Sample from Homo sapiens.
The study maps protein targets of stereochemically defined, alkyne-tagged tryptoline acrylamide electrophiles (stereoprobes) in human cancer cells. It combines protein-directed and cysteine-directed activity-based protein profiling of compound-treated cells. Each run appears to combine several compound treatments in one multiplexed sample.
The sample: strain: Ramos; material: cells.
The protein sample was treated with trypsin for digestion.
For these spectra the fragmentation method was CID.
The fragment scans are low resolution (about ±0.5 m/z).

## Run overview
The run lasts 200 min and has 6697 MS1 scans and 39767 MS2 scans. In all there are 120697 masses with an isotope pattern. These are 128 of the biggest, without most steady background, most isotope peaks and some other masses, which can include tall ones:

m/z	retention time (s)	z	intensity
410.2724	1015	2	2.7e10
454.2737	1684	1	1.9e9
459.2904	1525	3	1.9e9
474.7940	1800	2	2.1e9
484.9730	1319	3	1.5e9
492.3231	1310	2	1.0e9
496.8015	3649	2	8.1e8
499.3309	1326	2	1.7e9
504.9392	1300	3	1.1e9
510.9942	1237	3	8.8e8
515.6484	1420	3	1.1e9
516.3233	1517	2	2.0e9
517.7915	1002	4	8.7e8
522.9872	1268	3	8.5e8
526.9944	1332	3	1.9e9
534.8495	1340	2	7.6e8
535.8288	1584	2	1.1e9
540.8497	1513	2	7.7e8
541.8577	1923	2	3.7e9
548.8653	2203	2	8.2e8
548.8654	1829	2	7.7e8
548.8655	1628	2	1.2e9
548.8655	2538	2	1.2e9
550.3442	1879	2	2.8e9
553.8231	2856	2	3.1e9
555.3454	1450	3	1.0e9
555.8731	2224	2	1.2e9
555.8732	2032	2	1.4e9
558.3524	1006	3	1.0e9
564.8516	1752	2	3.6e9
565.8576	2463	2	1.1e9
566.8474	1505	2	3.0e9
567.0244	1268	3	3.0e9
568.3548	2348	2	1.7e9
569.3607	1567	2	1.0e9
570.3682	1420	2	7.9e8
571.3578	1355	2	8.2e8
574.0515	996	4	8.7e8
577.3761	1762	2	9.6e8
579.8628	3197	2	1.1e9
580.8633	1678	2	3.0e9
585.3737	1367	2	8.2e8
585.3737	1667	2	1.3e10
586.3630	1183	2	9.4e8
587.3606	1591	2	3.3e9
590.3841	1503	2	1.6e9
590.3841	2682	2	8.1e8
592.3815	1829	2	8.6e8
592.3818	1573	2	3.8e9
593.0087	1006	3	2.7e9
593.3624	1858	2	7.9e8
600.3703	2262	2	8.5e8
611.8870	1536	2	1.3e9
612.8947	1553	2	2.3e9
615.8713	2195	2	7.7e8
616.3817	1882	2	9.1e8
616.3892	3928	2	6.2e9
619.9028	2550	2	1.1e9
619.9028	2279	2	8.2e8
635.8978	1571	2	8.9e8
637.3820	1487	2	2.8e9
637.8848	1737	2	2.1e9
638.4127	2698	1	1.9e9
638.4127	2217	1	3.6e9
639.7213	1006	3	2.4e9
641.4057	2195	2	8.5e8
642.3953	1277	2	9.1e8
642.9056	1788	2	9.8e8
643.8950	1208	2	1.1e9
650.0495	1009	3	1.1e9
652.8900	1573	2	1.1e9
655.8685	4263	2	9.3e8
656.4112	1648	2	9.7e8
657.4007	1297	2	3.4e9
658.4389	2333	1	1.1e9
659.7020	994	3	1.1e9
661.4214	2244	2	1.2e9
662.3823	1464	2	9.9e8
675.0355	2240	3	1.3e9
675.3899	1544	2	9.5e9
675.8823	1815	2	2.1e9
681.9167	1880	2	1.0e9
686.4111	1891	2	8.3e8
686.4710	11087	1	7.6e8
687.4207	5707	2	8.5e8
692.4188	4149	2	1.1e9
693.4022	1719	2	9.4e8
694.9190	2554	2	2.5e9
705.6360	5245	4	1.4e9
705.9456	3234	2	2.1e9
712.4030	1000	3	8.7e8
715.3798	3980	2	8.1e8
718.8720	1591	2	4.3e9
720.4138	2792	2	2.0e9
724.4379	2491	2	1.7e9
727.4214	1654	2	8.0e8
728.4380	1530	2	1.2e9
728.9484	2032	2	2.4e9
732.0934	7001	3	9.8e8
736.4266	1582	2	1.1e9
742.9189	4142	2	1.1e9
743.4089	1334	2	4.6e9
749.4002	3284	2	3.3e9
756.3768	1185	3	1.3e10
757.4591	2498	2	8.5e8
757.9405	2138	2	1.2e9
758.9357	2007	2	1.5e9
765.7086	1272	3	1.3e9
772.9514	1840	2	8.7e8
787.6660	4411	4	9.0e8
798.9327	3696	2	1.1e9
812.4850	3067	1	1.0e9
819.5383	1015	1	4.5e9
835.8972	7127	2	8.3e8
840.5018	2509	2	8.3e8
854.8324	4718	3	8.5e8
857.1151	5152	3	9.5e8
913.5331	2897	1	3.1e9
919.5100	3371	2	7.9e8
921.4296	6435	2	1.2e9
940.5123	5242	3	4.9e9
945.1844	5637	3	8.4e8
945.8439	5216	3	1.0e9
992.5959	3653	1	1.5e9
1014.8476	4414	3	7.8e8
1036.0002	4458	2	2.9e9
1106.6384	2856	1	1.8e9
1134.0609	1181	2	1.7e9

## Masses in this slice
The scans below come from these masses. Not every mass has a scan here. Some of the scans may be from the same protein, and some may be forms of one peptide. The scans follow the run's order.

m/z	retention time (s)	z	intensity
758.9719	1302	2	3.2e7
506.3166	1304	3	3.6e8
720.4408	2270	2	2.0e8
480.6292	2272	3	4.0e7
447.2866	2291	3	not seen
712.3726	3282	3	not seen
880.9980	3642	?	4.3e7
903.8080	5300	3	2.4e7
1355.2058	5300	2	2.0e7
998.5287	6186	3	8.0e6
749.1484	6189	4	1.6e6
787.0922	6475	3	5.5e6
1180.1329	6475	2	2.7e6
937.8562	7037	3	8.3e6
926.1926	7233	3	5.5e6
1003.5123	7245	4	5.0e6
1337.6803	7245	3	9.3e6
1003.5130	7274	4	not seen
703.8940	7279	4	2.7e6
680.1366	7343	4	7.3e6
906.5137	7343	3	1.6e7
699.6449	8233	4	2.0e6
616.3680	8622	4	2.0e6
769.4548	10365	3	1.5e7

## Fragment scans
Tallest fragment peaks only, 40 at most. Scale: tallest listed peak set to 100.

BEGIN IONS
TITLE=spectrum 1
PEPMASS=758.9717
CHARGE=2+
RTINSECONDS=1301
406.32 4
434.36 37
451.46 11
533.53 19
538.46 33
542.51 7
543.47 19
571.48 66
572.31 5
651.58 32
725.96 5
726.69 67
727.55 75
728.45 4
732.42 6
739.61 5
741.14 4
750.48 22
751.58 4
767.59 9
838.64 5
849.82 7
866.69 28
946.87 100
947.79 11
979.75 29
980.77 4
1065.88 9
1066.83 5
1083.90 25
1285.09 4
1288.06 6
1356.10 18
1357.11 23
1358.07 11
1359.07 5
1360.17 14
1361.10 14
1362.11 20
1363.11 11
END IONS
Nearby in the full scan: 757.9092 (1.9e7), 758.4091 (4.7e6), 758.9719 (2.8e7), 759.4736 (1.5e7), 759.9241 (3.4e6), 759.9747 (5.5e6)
Candidate sequences:
#1 (+304.21)-EHPVVISK(+304.21) - 99%
Source protein: Multifunctional protein CAD (CAD, P27708)
Assigned peaks:
406.32,a1
434.36,b1
451.46,y1
533.53,y7-H2O 2+
538.46,y2
542.51,y7 2+
543.47,a2
571.48,b2
572.31,b2 M+1
651.58,y3
739.61,a4
767.59,b4
838.64,a5
849.82,y5
866.69,b5
946.87,y6
947.79,y6 M+1
979.75,b6
980.77,b6 M+1
1065.88,y7-H2O
1083.90,y7

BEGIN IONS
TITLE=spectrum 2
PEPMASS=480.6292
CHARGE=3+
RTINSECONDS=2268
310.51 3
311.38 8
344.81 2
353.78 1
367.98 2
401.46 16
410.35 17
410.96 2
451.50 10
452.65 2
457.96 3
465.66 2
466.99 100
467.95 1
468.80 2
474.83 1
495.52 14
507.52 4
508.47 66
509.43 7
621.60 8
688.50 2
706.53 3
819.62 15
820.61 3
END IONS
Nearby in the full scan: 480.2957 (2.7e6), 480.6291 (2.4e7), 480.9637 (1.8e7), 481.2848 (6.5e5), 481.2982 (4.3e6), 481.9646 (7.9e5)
Candidate sequences:
#1 (+304.21)-EQGSLLGK(+304.21) - 99%
Source protein: Multifunctional protein CAD (CAD, P27708)
Assigned peaks:
311.38,y3 2+
367.98,y4 2+
401.46,b5-H2O 2+
410.35,b5 2+
451.50,y1
452.65,y1 M+1
457.96,b6-H2O 2+
466.99,b6 2+
508.47,y2
509.43,y2 M+1
621.60,y3
688.50,b4-H2O
706.53,b4
819.62,b5
820.61,b5 M+1

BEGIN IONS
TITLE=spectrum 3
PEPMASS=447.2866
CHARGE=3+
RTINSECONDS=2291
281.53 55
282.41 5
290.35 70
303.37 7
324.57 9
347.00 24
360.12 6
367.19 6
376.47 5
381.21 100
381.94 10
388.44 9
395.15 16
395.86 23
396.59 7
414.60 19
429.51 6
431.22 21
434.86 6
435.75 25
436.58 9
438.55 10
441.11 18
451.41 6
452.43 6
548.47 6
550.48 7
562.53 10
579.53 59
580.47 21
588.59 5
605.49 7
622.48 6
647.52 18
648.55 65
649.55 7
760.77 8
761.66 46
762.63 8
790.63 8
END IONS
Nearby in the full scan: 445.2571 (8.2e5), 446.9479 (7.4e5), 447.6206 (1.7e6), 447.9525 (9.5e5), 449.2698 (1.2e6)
Candidate sequences:
#1 (+304.21)-GSVVLEK(+304.21) - 75%
#2 (+304.21)-AVTAIEK(+304.21) - 10%
Source protein: Dedicator of cytokinesis protein 11 (DOCK11, Q5JSL3), if the peptide is right
Assigned peaks for the leading candidate:
324.57,b4 2+
381.21,b5 2+
431.22,b2-H2O
451.41,y1
548.47,b3
562.53,y2-H2O
647.52,b4
760.77,b5

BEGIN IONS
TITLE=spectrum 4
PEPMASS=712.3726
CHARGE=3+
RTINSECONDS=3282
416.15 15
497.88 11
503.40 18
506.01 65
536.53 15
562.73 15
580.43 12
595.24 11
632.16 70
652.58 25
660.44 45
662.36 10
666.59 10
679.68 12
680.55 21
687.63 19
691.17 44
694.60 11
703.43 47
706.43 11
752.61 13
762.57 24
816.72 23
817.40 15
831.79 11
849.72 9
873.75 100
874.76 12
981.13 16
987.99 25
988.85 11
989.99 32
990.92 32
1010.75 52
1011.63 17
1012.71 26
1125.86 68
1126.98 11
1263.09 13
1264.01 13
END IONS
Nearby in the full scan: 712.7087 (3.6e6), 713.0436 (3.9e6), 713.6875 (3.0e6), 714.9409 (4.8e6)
Candidate sequences:
#1 (+304.21)-GSSPESYIHGIAESQLR - 99%
Source protein: Dedicator of cytokinesis protein 11 (DOCK11, Q5JSL3)
Assigned peaks:
503.40,y4
506.01,y9 2+
536.53,b3
562.73,y10 2+
632.16,b9 2+
660.44,b10 2+
687.63,y12 2+
703.43,y6
762.57,b5
816.72,y7
817.40,b13 2+
849.72,b6
873.75,y8
874.76,y8 M+1
981.13,b16 2+
1010.75,y9
1011.63,y9 M+1
1012.71,b7
1125.86,b8
1126.98,b8 M+1

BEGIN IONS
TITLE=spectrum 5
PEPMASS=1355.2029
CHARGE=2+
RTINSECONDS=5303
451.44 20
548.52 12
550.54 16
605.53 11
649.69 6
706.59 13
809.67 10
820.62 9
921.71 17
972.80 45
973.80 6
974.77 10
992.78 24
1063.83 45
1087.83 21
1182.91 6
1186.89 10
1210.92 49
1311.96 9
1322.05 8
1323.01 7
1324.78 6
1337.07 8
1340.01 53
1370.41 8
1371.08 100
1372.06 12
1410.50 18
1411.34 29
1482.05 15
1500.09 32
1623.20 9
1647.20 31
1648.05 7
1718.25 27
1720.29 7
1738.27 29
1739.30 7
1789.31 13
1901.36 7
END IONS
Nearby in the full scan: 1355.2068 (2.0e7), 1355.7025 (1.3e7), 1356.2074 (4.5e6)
Candidate sequences:
#1 (+304.21)-NSVTGGTAAFEPSVDYC(+57.02)VVK(+304.21) - 99%
Source protein: Multifunctional protein CAD (CAD, P27708)
Assigned peaks:
451.44,y1
550.54,y2
605.53,b3
649.69,y3
706.59,b4
809.67,y4
820.62,b6
921.71,b7
972.80,y5
973.80,y5 M+1
974.77,b8-H2O
992.78,b8
1063.83,b9
1087.83,y6
1182.91,a10
1186.89,y7
1210.92,b10
1311.96,a11
1322.05,b11-H2O
1340.01,b11
1371.08,y9
1372.06,y9 M+1
1482.05,y10-H2O
1500.09,y10
1623.20,b14
1647.20,y11
1648.05,y11 M+1
1718.25,y12
1720.29,b15-H2O
1738.27,b15
1739.30,b15 M+1
1789.31,y13
1901.36,b16

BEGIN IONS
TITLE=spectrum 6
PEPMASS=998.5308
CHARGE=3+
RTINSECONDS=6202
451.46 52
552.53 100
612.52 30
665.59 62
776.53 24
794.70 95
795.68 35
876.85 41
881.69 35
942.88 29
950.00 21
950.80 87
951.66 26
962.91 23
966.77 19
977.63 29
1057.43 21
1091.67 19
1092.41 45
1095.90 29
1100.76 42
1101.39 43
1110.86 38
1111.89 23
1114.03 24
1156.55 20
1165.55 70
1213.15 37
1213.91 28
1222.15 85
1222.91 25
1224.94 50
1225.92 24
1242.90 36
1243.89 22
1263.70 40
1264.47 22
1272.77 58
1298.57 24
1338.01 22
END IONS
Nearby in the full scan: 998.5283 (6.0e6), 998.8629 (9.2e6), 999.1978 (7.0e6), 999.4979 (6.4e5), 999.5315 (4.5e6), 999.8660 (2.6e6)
Candidate sequences:
#1 NERPDGVLLTFGGQTALNC(+57.02)GVELTK(+304.21) - 99%
Source protein: Multifunctional protein CAD (CAD, P27708)
Assigned peaks:
451.46,y1
552.53,y2
612.52,b5
665.59,y3
794.70,y4
795.68,y4 M+1
876.85,y14 2+
881.69,b8
942.88,b18 2+
950.00,y15 2+
950.80,y6
951.66,y6 M+1
966.77,a9
977.63,b9-NH3
1057.43,y17 2+
1091.67,b21-H2O 2+
1095.90,b10
1100.76,b21 2+
1110.86,y7
1111.89,y7 M+1
1114.03,y18 2+
1156.55,b22-H2O 2+
1165.55,b22 2+
1224.94,y8
1225.92,y8 M+1
1242.90,b11
1243.89,b11 M+1
1338.01,y9

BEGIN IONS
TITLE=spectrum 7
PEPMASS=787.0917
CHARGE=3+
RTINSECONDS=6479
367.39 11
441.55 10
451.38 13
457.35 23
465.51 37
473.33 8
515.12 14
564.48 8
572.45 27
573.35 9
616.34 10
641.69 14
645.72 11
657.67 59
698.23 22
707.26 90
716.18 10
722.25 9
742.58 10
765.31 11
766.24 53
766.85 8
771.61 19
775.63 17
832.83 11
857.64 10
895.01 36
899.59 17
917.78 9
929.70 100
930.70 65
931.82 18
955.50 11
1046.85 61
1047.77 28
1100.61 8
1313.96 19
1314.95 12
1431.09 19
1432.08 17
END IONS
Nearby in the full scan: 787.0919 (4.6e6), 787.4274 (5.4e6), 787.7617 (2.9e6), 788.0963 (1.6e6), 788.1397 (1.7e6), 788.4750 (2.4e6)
Candidate sequences:
#1 (+304.21)-LVQNGTEPSSLPFLDPNAR - 85%
Source protein: Multifunctional protein CAD (CAD, P27708)
Assigned peaks:
457.35,y4
465.51,y8 2+
572.45,y5
573.35,y5 M+1
645.72,b3
657.67,y12 2+
707.26,b11-H2O 2+
716.18,b11 2+
722.25,y13 2+
742.58,b4-NH3
832.83,y7
917.78,b6
929.70,y8
930.70,y8 M+1
1046.85,b7
1047.77,b7 M+1
1313.96,y12
1314.95,y12 M+1
1431.09,b11
1432.08,b11 M+1

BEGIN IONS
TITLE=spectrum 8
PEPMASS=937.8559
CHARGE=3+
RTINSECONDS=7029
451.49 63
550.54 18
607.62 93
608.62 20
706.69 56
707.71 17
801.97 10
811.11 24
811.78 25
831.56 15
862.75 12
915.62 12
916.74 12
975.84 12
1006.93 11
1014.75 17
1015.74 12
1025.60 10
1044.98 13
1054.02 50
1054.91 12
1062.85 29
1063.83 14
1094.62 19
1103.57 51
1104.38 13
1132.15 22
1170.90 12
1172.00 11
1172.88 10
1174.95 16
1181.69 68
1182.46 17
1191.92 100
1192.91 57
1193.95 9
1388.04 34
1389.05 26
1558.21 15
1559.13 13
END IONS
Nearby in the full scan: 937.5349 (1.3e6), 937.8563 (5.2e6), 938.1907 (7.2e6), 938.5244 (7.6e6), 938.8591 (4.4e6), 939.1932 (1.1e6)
Candidate sequences:
#1 (+304.21)-VIMGEEVEPVGLM(+15.99)TGSGVVGVK(+304.21) - 98%
Source protein: Multifunctional protein CAD (CAD, P27708)
Assigned peaks:
451.49,y1
550.54,y2
607.62,y3
608.62,y3 M+1
706.69,y4
707.71,y4 M+1
811.11,y14 2+
862.75,y6
975.84,b16 2+
1006.93,y8
1044.98,b18-H2O 2+ or b7-H2O
1054.02,b18 2+
1062.85,b7
1063.83,b7 M+1
1103.57,b19 2+
1191.92,b8
1192.91,b8 M+1
1388.04,b10
1389.05,b10 M+1
1558.21,b12
1559.13,b12 M+1

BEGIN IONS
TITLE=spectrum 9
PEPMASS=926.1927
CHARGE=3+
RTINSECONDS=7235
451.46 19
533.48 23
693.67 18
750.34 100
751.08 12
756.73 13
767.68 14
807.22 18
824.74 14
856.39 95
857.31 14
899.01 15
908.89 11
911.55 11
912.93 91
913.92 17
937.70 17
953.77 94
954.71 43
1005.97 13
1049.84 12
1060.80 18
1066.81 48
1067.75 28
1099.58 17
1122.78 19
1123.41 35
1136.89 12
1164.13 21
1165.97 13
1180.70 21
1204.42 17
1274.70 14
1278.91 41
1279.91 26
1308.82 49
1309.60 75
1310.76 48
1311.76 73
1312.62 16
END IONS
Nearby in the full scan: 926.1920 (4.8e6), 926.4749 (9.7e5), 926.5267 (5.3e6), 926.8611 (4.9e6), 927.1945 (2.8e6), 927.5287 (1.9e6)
Candidate sequences:
#1 (+304.21)-LDFSGIEPDIK(+304.21)PFEEK(+304.21) - 99%
Source protein: Dedicator of cytokinesis protein 11 (DOCK11, Q5JSL3)
Assigned peaks:
451.46,y1
533.48,b2
693.67,y6 2+
750.34,y7 2+
767.68,b4
824.74,b5
856.39,y9 2+
912.93,b11 2+
937.70,b6
953.77,y5
954.71,y5 M+1
1005.97,y12 2+
1066.81,b7
1067.75,b7 M+1
1099.58,b14 2+
1122.78,y14 2+
1278.91,b9
1279.91,b9 M+1

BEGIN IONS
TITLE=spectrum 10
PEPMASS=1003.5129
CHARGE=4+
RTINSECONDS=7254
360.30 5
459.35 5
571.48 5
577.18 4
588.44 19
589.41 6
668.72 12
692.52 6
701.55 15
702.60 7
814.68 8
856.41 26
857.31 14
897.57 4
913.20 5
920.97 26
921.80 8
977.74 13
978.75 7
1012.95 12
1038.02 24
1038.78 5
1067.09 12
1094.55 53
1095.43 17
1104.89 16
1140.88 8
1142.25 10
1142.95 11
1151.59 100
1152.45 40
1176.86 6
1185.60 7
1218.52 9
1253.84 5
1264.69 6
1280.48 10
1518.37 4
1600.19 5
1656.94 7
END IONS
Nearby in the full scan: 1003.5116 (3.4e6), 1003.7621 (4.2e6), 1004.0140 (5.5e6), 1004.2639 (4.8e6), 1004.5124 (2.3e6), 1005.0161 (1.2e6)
Candidate sequences:
#1 (+304.21)-VTQHLGIVGEC(+57.02)NVQYALNPESEQYYIIEVNAR - 90%
Source protein: Multifunctional protein CAD (CAD, P27708)
Assigned peaks:
360.30,y3
459.35,y4
577.18,b8 2+
588.44,y5
589.41,y5 M+1
701.55,y6
702.60,y6 M+1
814.68,y7
856.41,y14 2+ or b13 2+
913.20,y15 2+
920.97,b14 2+
977.74,y8
978.75,y8 M+1
1038.02,b16 2+
1094.55,b17 2+
1140.88,y9
1151.59,b18 2+

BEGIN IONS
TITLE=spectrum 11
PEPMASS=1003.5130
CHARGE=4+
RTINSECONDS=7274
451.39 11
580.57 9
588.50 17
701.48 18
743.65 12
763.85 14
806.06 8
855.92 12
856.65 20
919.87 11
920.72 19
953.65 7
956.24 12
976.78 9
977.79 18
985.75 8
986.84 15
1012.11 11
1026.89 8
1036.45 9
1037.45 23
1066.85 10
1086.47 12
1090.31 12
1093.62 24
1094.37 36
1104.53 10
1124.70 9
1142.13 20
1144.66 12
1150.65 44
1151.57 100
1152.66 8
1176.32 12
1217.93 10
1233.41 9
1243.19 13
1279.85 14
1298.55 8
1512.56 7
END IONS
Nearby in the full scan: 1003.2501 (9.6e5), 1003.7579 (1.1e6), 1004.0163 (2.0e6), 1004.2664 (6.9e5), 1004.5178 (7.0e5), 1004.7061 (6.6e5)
The same precursor as scan 10 and at about the same time. Recurring here: scan 10's b14 2+, b17 2+, b18 2+, y5, y6 and y8.
Candidate sequences:
#1 (+304.21)-VTQHLGIVGEC(+57.02)NVQYALNPESEQYYIIEVNAR - 90%
Source protein: Multifunctional protein CAD (CAD, P27708)
Assigned peaks:
588.50,y5
701.48,y6
920.72,b14 2+
977.79,y8
1094.37,b17 2+
1150.65,y19 2+
1151.57,b18 2+

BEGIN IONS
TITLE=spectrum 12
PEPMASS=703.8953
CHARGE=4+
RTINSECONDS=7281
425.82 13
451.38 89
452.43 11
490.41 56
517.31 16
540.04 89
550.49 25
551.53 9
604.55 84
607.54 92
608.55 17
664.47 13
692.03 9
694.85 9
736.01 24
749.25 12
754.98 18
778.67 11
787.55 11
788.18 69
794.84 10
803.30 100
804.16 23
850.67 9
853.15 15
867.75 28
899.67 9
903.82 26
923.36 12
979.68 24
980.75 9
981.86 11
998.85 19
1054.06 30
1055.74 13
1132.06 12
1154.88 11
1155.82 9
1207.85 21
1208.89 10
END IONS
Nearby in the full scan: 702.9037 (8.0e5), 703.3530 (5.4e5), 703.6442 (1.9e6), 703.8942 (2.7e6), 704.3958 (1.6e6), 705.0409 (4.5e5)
Candidate sequences:
#1 (+304.21)-VIM(+15.99)GEEVEPVGLMTGSGVVGVK(+304.21) as its M+1 isotope - 90%
Source protein: Multifunctional protein CAD (CAD, P27708)
Assigned peaks:
451.38,y1
452.43,y1 M+1
490.41,b6 2+
517.31,b2
540.04,b7 2+
550.49,y2
551.53,y2 M+1
604.55,b8 2+
607.54,y3
608.55,y3 M+1
664.47,b3
778.67,b12-H2O 2+
787.55,b12 2+ or y5-H2O
803.30,y14 2+
850.67,b5
853.15,b13 2+
867.75,y15 2+
903.82,b14 2+
979.68,b6
980.75,b6 M+1
981.86,y17 2+
1207.85,b8
1208.89,b8 M+1

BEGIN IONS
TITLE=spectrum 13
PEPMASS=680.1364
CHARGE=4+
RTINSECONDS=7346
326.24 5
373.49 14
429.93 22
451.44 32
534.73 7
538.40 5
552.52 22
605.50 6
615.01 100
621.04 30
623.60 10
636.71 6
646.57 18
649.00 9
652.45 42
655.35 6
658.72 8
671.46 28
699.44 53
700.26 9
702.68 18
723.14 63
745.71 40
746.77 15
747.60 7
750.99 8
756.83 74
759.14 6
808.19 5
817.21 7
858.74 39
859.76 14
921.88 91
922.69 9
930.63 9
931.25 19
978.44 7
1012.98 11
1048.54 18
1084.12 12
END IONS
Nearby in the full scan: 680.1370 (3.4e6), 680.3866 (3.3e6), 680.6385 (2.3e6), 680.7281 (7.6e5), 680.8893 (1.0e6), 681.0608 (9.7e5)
Candidate sequences:
#1 (+304.21)-DILVLPLDLTDTGSHEAATK(+304.21) - 90%
Source protein: Dehydrogenase/reductase SDR family member 7 (DHRS7, Q9Y394)
Assigned peaks:
373.49,b4 2+
429.93,b5 2+
451.44,y1
552.52,y2
605.50,y3-H2O
621.04,y15 3+
623.60,y3
646.57,b3
649.00,b9 2+
658.72,y16 3+
699.44,b10 2+
702.68,y11-H2O 2+
745.71,b4
746.77,b4 M+1
759.14,y12-H2O 2+
858.74,b5
859.76,b5 M+1
930.63,y15 2+
1012.98,b16 2+
1048.54,b17 2+

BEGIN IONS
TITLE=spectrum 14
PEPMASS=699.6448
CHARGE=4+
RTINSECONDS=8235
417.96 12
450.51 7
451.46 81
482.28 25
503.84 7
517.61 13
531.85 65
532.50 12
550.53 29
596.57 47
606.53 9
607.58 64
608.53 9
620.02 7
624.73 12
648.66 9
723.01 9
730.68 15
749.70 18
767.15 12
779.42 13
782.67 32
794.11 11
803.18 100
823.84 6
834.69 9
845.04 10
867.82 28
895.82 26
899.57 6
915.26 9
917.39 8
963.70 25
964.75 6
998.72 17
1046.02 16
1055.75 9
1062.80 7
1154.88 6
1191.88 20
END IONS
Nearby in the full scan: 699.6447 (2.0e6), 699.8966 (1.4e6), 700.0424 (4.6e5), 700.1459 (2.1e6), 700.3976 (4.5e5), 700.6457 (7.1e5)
Against scan 8, the neutral mass is about 16.00 Da lighter. Recurring here: that scan's b7, b8, y1, y2 and y3. Shifted by that mass, divided by the ion's charge: that scan's y14 2+ to 803.18.
Candidate sequences:
#1 (+304.21)-VIMGEEVEPVGLMTGSGVVGVK(+304.21) - 99%
Source protein: Multifunctional protein CAD (CAD, P27708)
Assigned peaks:
417.96,b5 2+
451.46,y1
503.84,y8 2+
517.61,b2
532.50,y2-H2O
550.53,y2
596.57,b8 2+
607.58,y3
608.53,y3 M+1
620.02,y10 2+
648.66,b3
723.01,b11 2+
794.11,y14-H2O 2+
803.18,y14 2+
834.69,b5
845.04,b13 2+
867.82,y15 2+
895.82,b14 2+
915.26,b15-H2O 2+
917.39,y16 2+
963.70,b6
964.75,b6 M+1
1046.02,b18 2+ or y18 2+
1062.80,b7
1191.88,b8

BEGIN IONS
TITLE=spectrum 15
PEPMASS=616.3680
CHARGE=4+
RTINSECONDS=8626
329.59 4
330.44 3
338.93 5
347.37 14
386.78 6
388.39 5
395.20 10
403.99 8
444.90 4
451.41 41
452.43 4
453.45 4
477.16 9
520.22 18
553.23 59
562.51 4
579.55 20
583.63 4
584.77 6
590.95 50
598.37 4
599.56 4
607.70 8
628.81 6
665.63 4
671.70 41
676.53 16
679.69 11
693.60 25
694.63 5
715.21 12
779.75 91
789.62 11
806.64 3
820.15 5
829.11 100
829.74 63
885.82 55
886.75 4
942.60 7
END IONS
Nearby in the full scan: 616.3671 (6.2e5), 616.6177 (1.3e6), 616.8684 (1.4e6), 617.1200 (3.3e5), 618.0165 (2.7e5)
Candidate sequences:
#1 (+304.21)-RLVALLEEEAEVINQK(+304.21) - 90%
Source protein: Bcl-2-like protein 12 (BCL2L12, Q9HB09)
Assigned peaks:
347.37,y3 2+
403.99,y4 2+
451.41,y1
452.43,y1 M+1
453.45,y5 2+
562.51,y2-NH3
579.55,y2
676.53,y3-NH3
679.69,b9 2+
693.60,y3
694.63,y3 M+1
715.21,b10 2+
779.75,b11 2+
789.62,y4-NH3
806.64,y4
829.11,b12 2+
885.82,b13 2+

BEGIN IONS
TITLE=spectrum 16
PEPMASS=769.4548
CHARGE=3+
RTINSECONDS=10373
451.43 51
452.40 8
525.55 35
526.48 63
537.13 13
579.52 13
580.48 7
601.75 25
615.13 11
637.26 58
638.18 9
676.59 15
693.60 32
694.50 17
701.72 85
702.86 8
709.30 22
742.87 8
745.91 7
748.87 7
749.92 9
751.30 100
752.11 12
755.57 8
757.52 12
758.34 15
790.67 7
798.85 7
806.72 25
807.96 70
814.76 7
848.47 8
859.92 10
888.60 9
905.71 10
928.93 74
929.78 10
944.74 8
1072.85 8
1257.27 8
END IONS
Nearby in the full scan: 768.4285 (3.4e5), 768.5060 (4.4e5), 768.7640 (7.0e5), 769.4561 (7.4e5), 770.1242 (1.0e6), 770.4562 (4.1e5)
Against scan 15, this peptide measures about 156.10 Da lighter. Recurring here: scan 15's y1, y2, y3 and y4. Shifted by that mass, divided by the ion's charge: scan 15's b9 2+ to 601.75 (b8 2+ here), b10 2+ to 637.26 (b9 2+ here), b11 2+ to 701.72 (b10 2+ here), b12 2+ to 751.30 (b11 2+ here), b13 2+ to 807.96 (b12 2+ here).
Candidate sequences:
#1 (+304.21)-LVALLEEEAEVINQK(+304.21) - 99%
Source protein: Bcl-2-like protein 12 (BCL2L12, Q9HB09)
Assigned peaks:
451.43,y1
452.40,y1 M+1
537.13,b7 2+
579.52,y2
601.75,b8 2+
637.26,b9 2+
676.59,y3-NH3
693.60,y3
694.50,y3 M+1
701.72,b10 2+
751.30,b11 2+
798.85,b12-H2O 2+
806.72,y4
807.96,b12 2+
814.76,b5
859.92,y12 2+
888.60,y5-NH3
905.71,y5
928.93,b14 2+
1072.85,b7

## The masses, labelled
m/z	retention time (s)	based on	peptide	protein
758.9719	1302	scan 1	(+304.21)-EHPVVISK(+304.21)	CAD
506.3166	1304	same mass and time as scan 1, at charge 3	(+304.21)-EHPVVISK(+304.21)	CAD
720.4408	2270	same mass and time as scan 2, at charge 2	(+304.21)-EQGSLLGK(+304.21)	CAD
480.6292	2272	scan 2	(+304.21)-EQGSLLGK(+304.21)	CAD
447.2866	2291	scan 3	(+304.21)-GSVVLEK(+304.21) (uncertain)	DOCK11, if the peptide is right
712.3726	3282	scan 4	(+304.21)-GSSPESYIHGIAESQLR	DOCK11
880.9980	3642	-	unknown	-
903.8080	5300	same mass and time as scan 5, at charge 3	(+304.21)-NSVTGGTAAFEPSVDYC(+57.02)VVK(+304.21)	CAD
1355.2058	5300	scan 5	(+304.21)-NSVTGGTAAFEPSVDYC(+57.02)VVK(+304.21)	CAD
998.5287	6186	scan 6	NERPDGVLLTFGGQTALNC(+57.02)GVELTK(+304.21)	CAD
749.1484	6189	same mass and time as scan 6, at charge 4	NERPDGVLLTFGGQTALNC(+57.02)GVELTK(+304.21)	CAD
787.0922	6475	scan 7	(+304.21)-LVQNGTEPSSLPFLDPNAR	CAD
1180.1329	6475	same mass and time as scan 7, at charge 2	(+304.21)-LVQNGTEPSSLPFLDPNAR	CAD
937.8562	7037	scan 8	(+304.21)-VIMGEEVEPVGLM(+15.99)TGSGVVGVK(+304.21)	CAD
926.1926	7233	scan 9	(+304.21)-LDFSGIEPDIK(+304.21)PFEEK(+304.21)	DOCK11
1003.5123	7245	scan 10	(+304.21)-VTQHLGIVGEC(+57.02)NVQYALNPESEQYYIIEVNAR	CAD
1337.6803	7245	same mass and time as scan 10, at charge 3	(+304.21)-VTQHLGIVGEC(+57.02)NVQYALNPESEQYYIIEVNAR	CAD
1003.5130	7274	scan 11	(+304.21)-VTQHLGIVGEC(+57.02)NVQYALNPESEQYYIIEVNAR	CAD
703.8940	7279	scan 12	(+304.21)-VIM(+15.99)GEEVEPVGLMTGSGVVGVK(+304.21) as its M+1 isotope	CAD
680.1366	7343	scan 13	(+304.21)-DILVLPLDLTDTGSHEAATK(+304.21)	DHRS7
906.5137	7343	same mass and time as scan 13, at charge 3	(+304.21)-DILVLPLDLTDTGSHEAATK(+304.21)	DHRS7
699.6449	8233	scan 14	(+304.21)-VIMGEEVEPVGLMTGSGVVGVK(+304.21)	CAD
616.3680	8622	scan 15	(+304.21)-RLVALLEEEAEVINQK(+304.21)	BCL2L12
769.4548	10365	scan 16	(+304.21)-LVALLEEEAEVINQK(+304.21)	BCL2L12

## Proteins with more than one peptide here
- Scans 1, 2, 5, 6, 7, 8, 10, 11, 12 and 14: 7 peptides of Multifunctional protein CAD (CAD, P27708). These scans cover residues 130-156, 466-490, 655-686, 720-739, 1120-1127 and 1241-1262 of its 2225 residues.
- Scans 4 and 9: 2 peptides of Dedicator of cytokinesis protein 11 (DOCK11, Q5JSL3). These scans cover residues 347-362 and 443-459 of its 2073 residues. Scan 3 may belong here too.
- Scans 15 and 16: 2 peptides of Bcl-2-like protein 12 (BCL2L12, Q9HB09). These scans cover residues 128-143 of its 250 residues.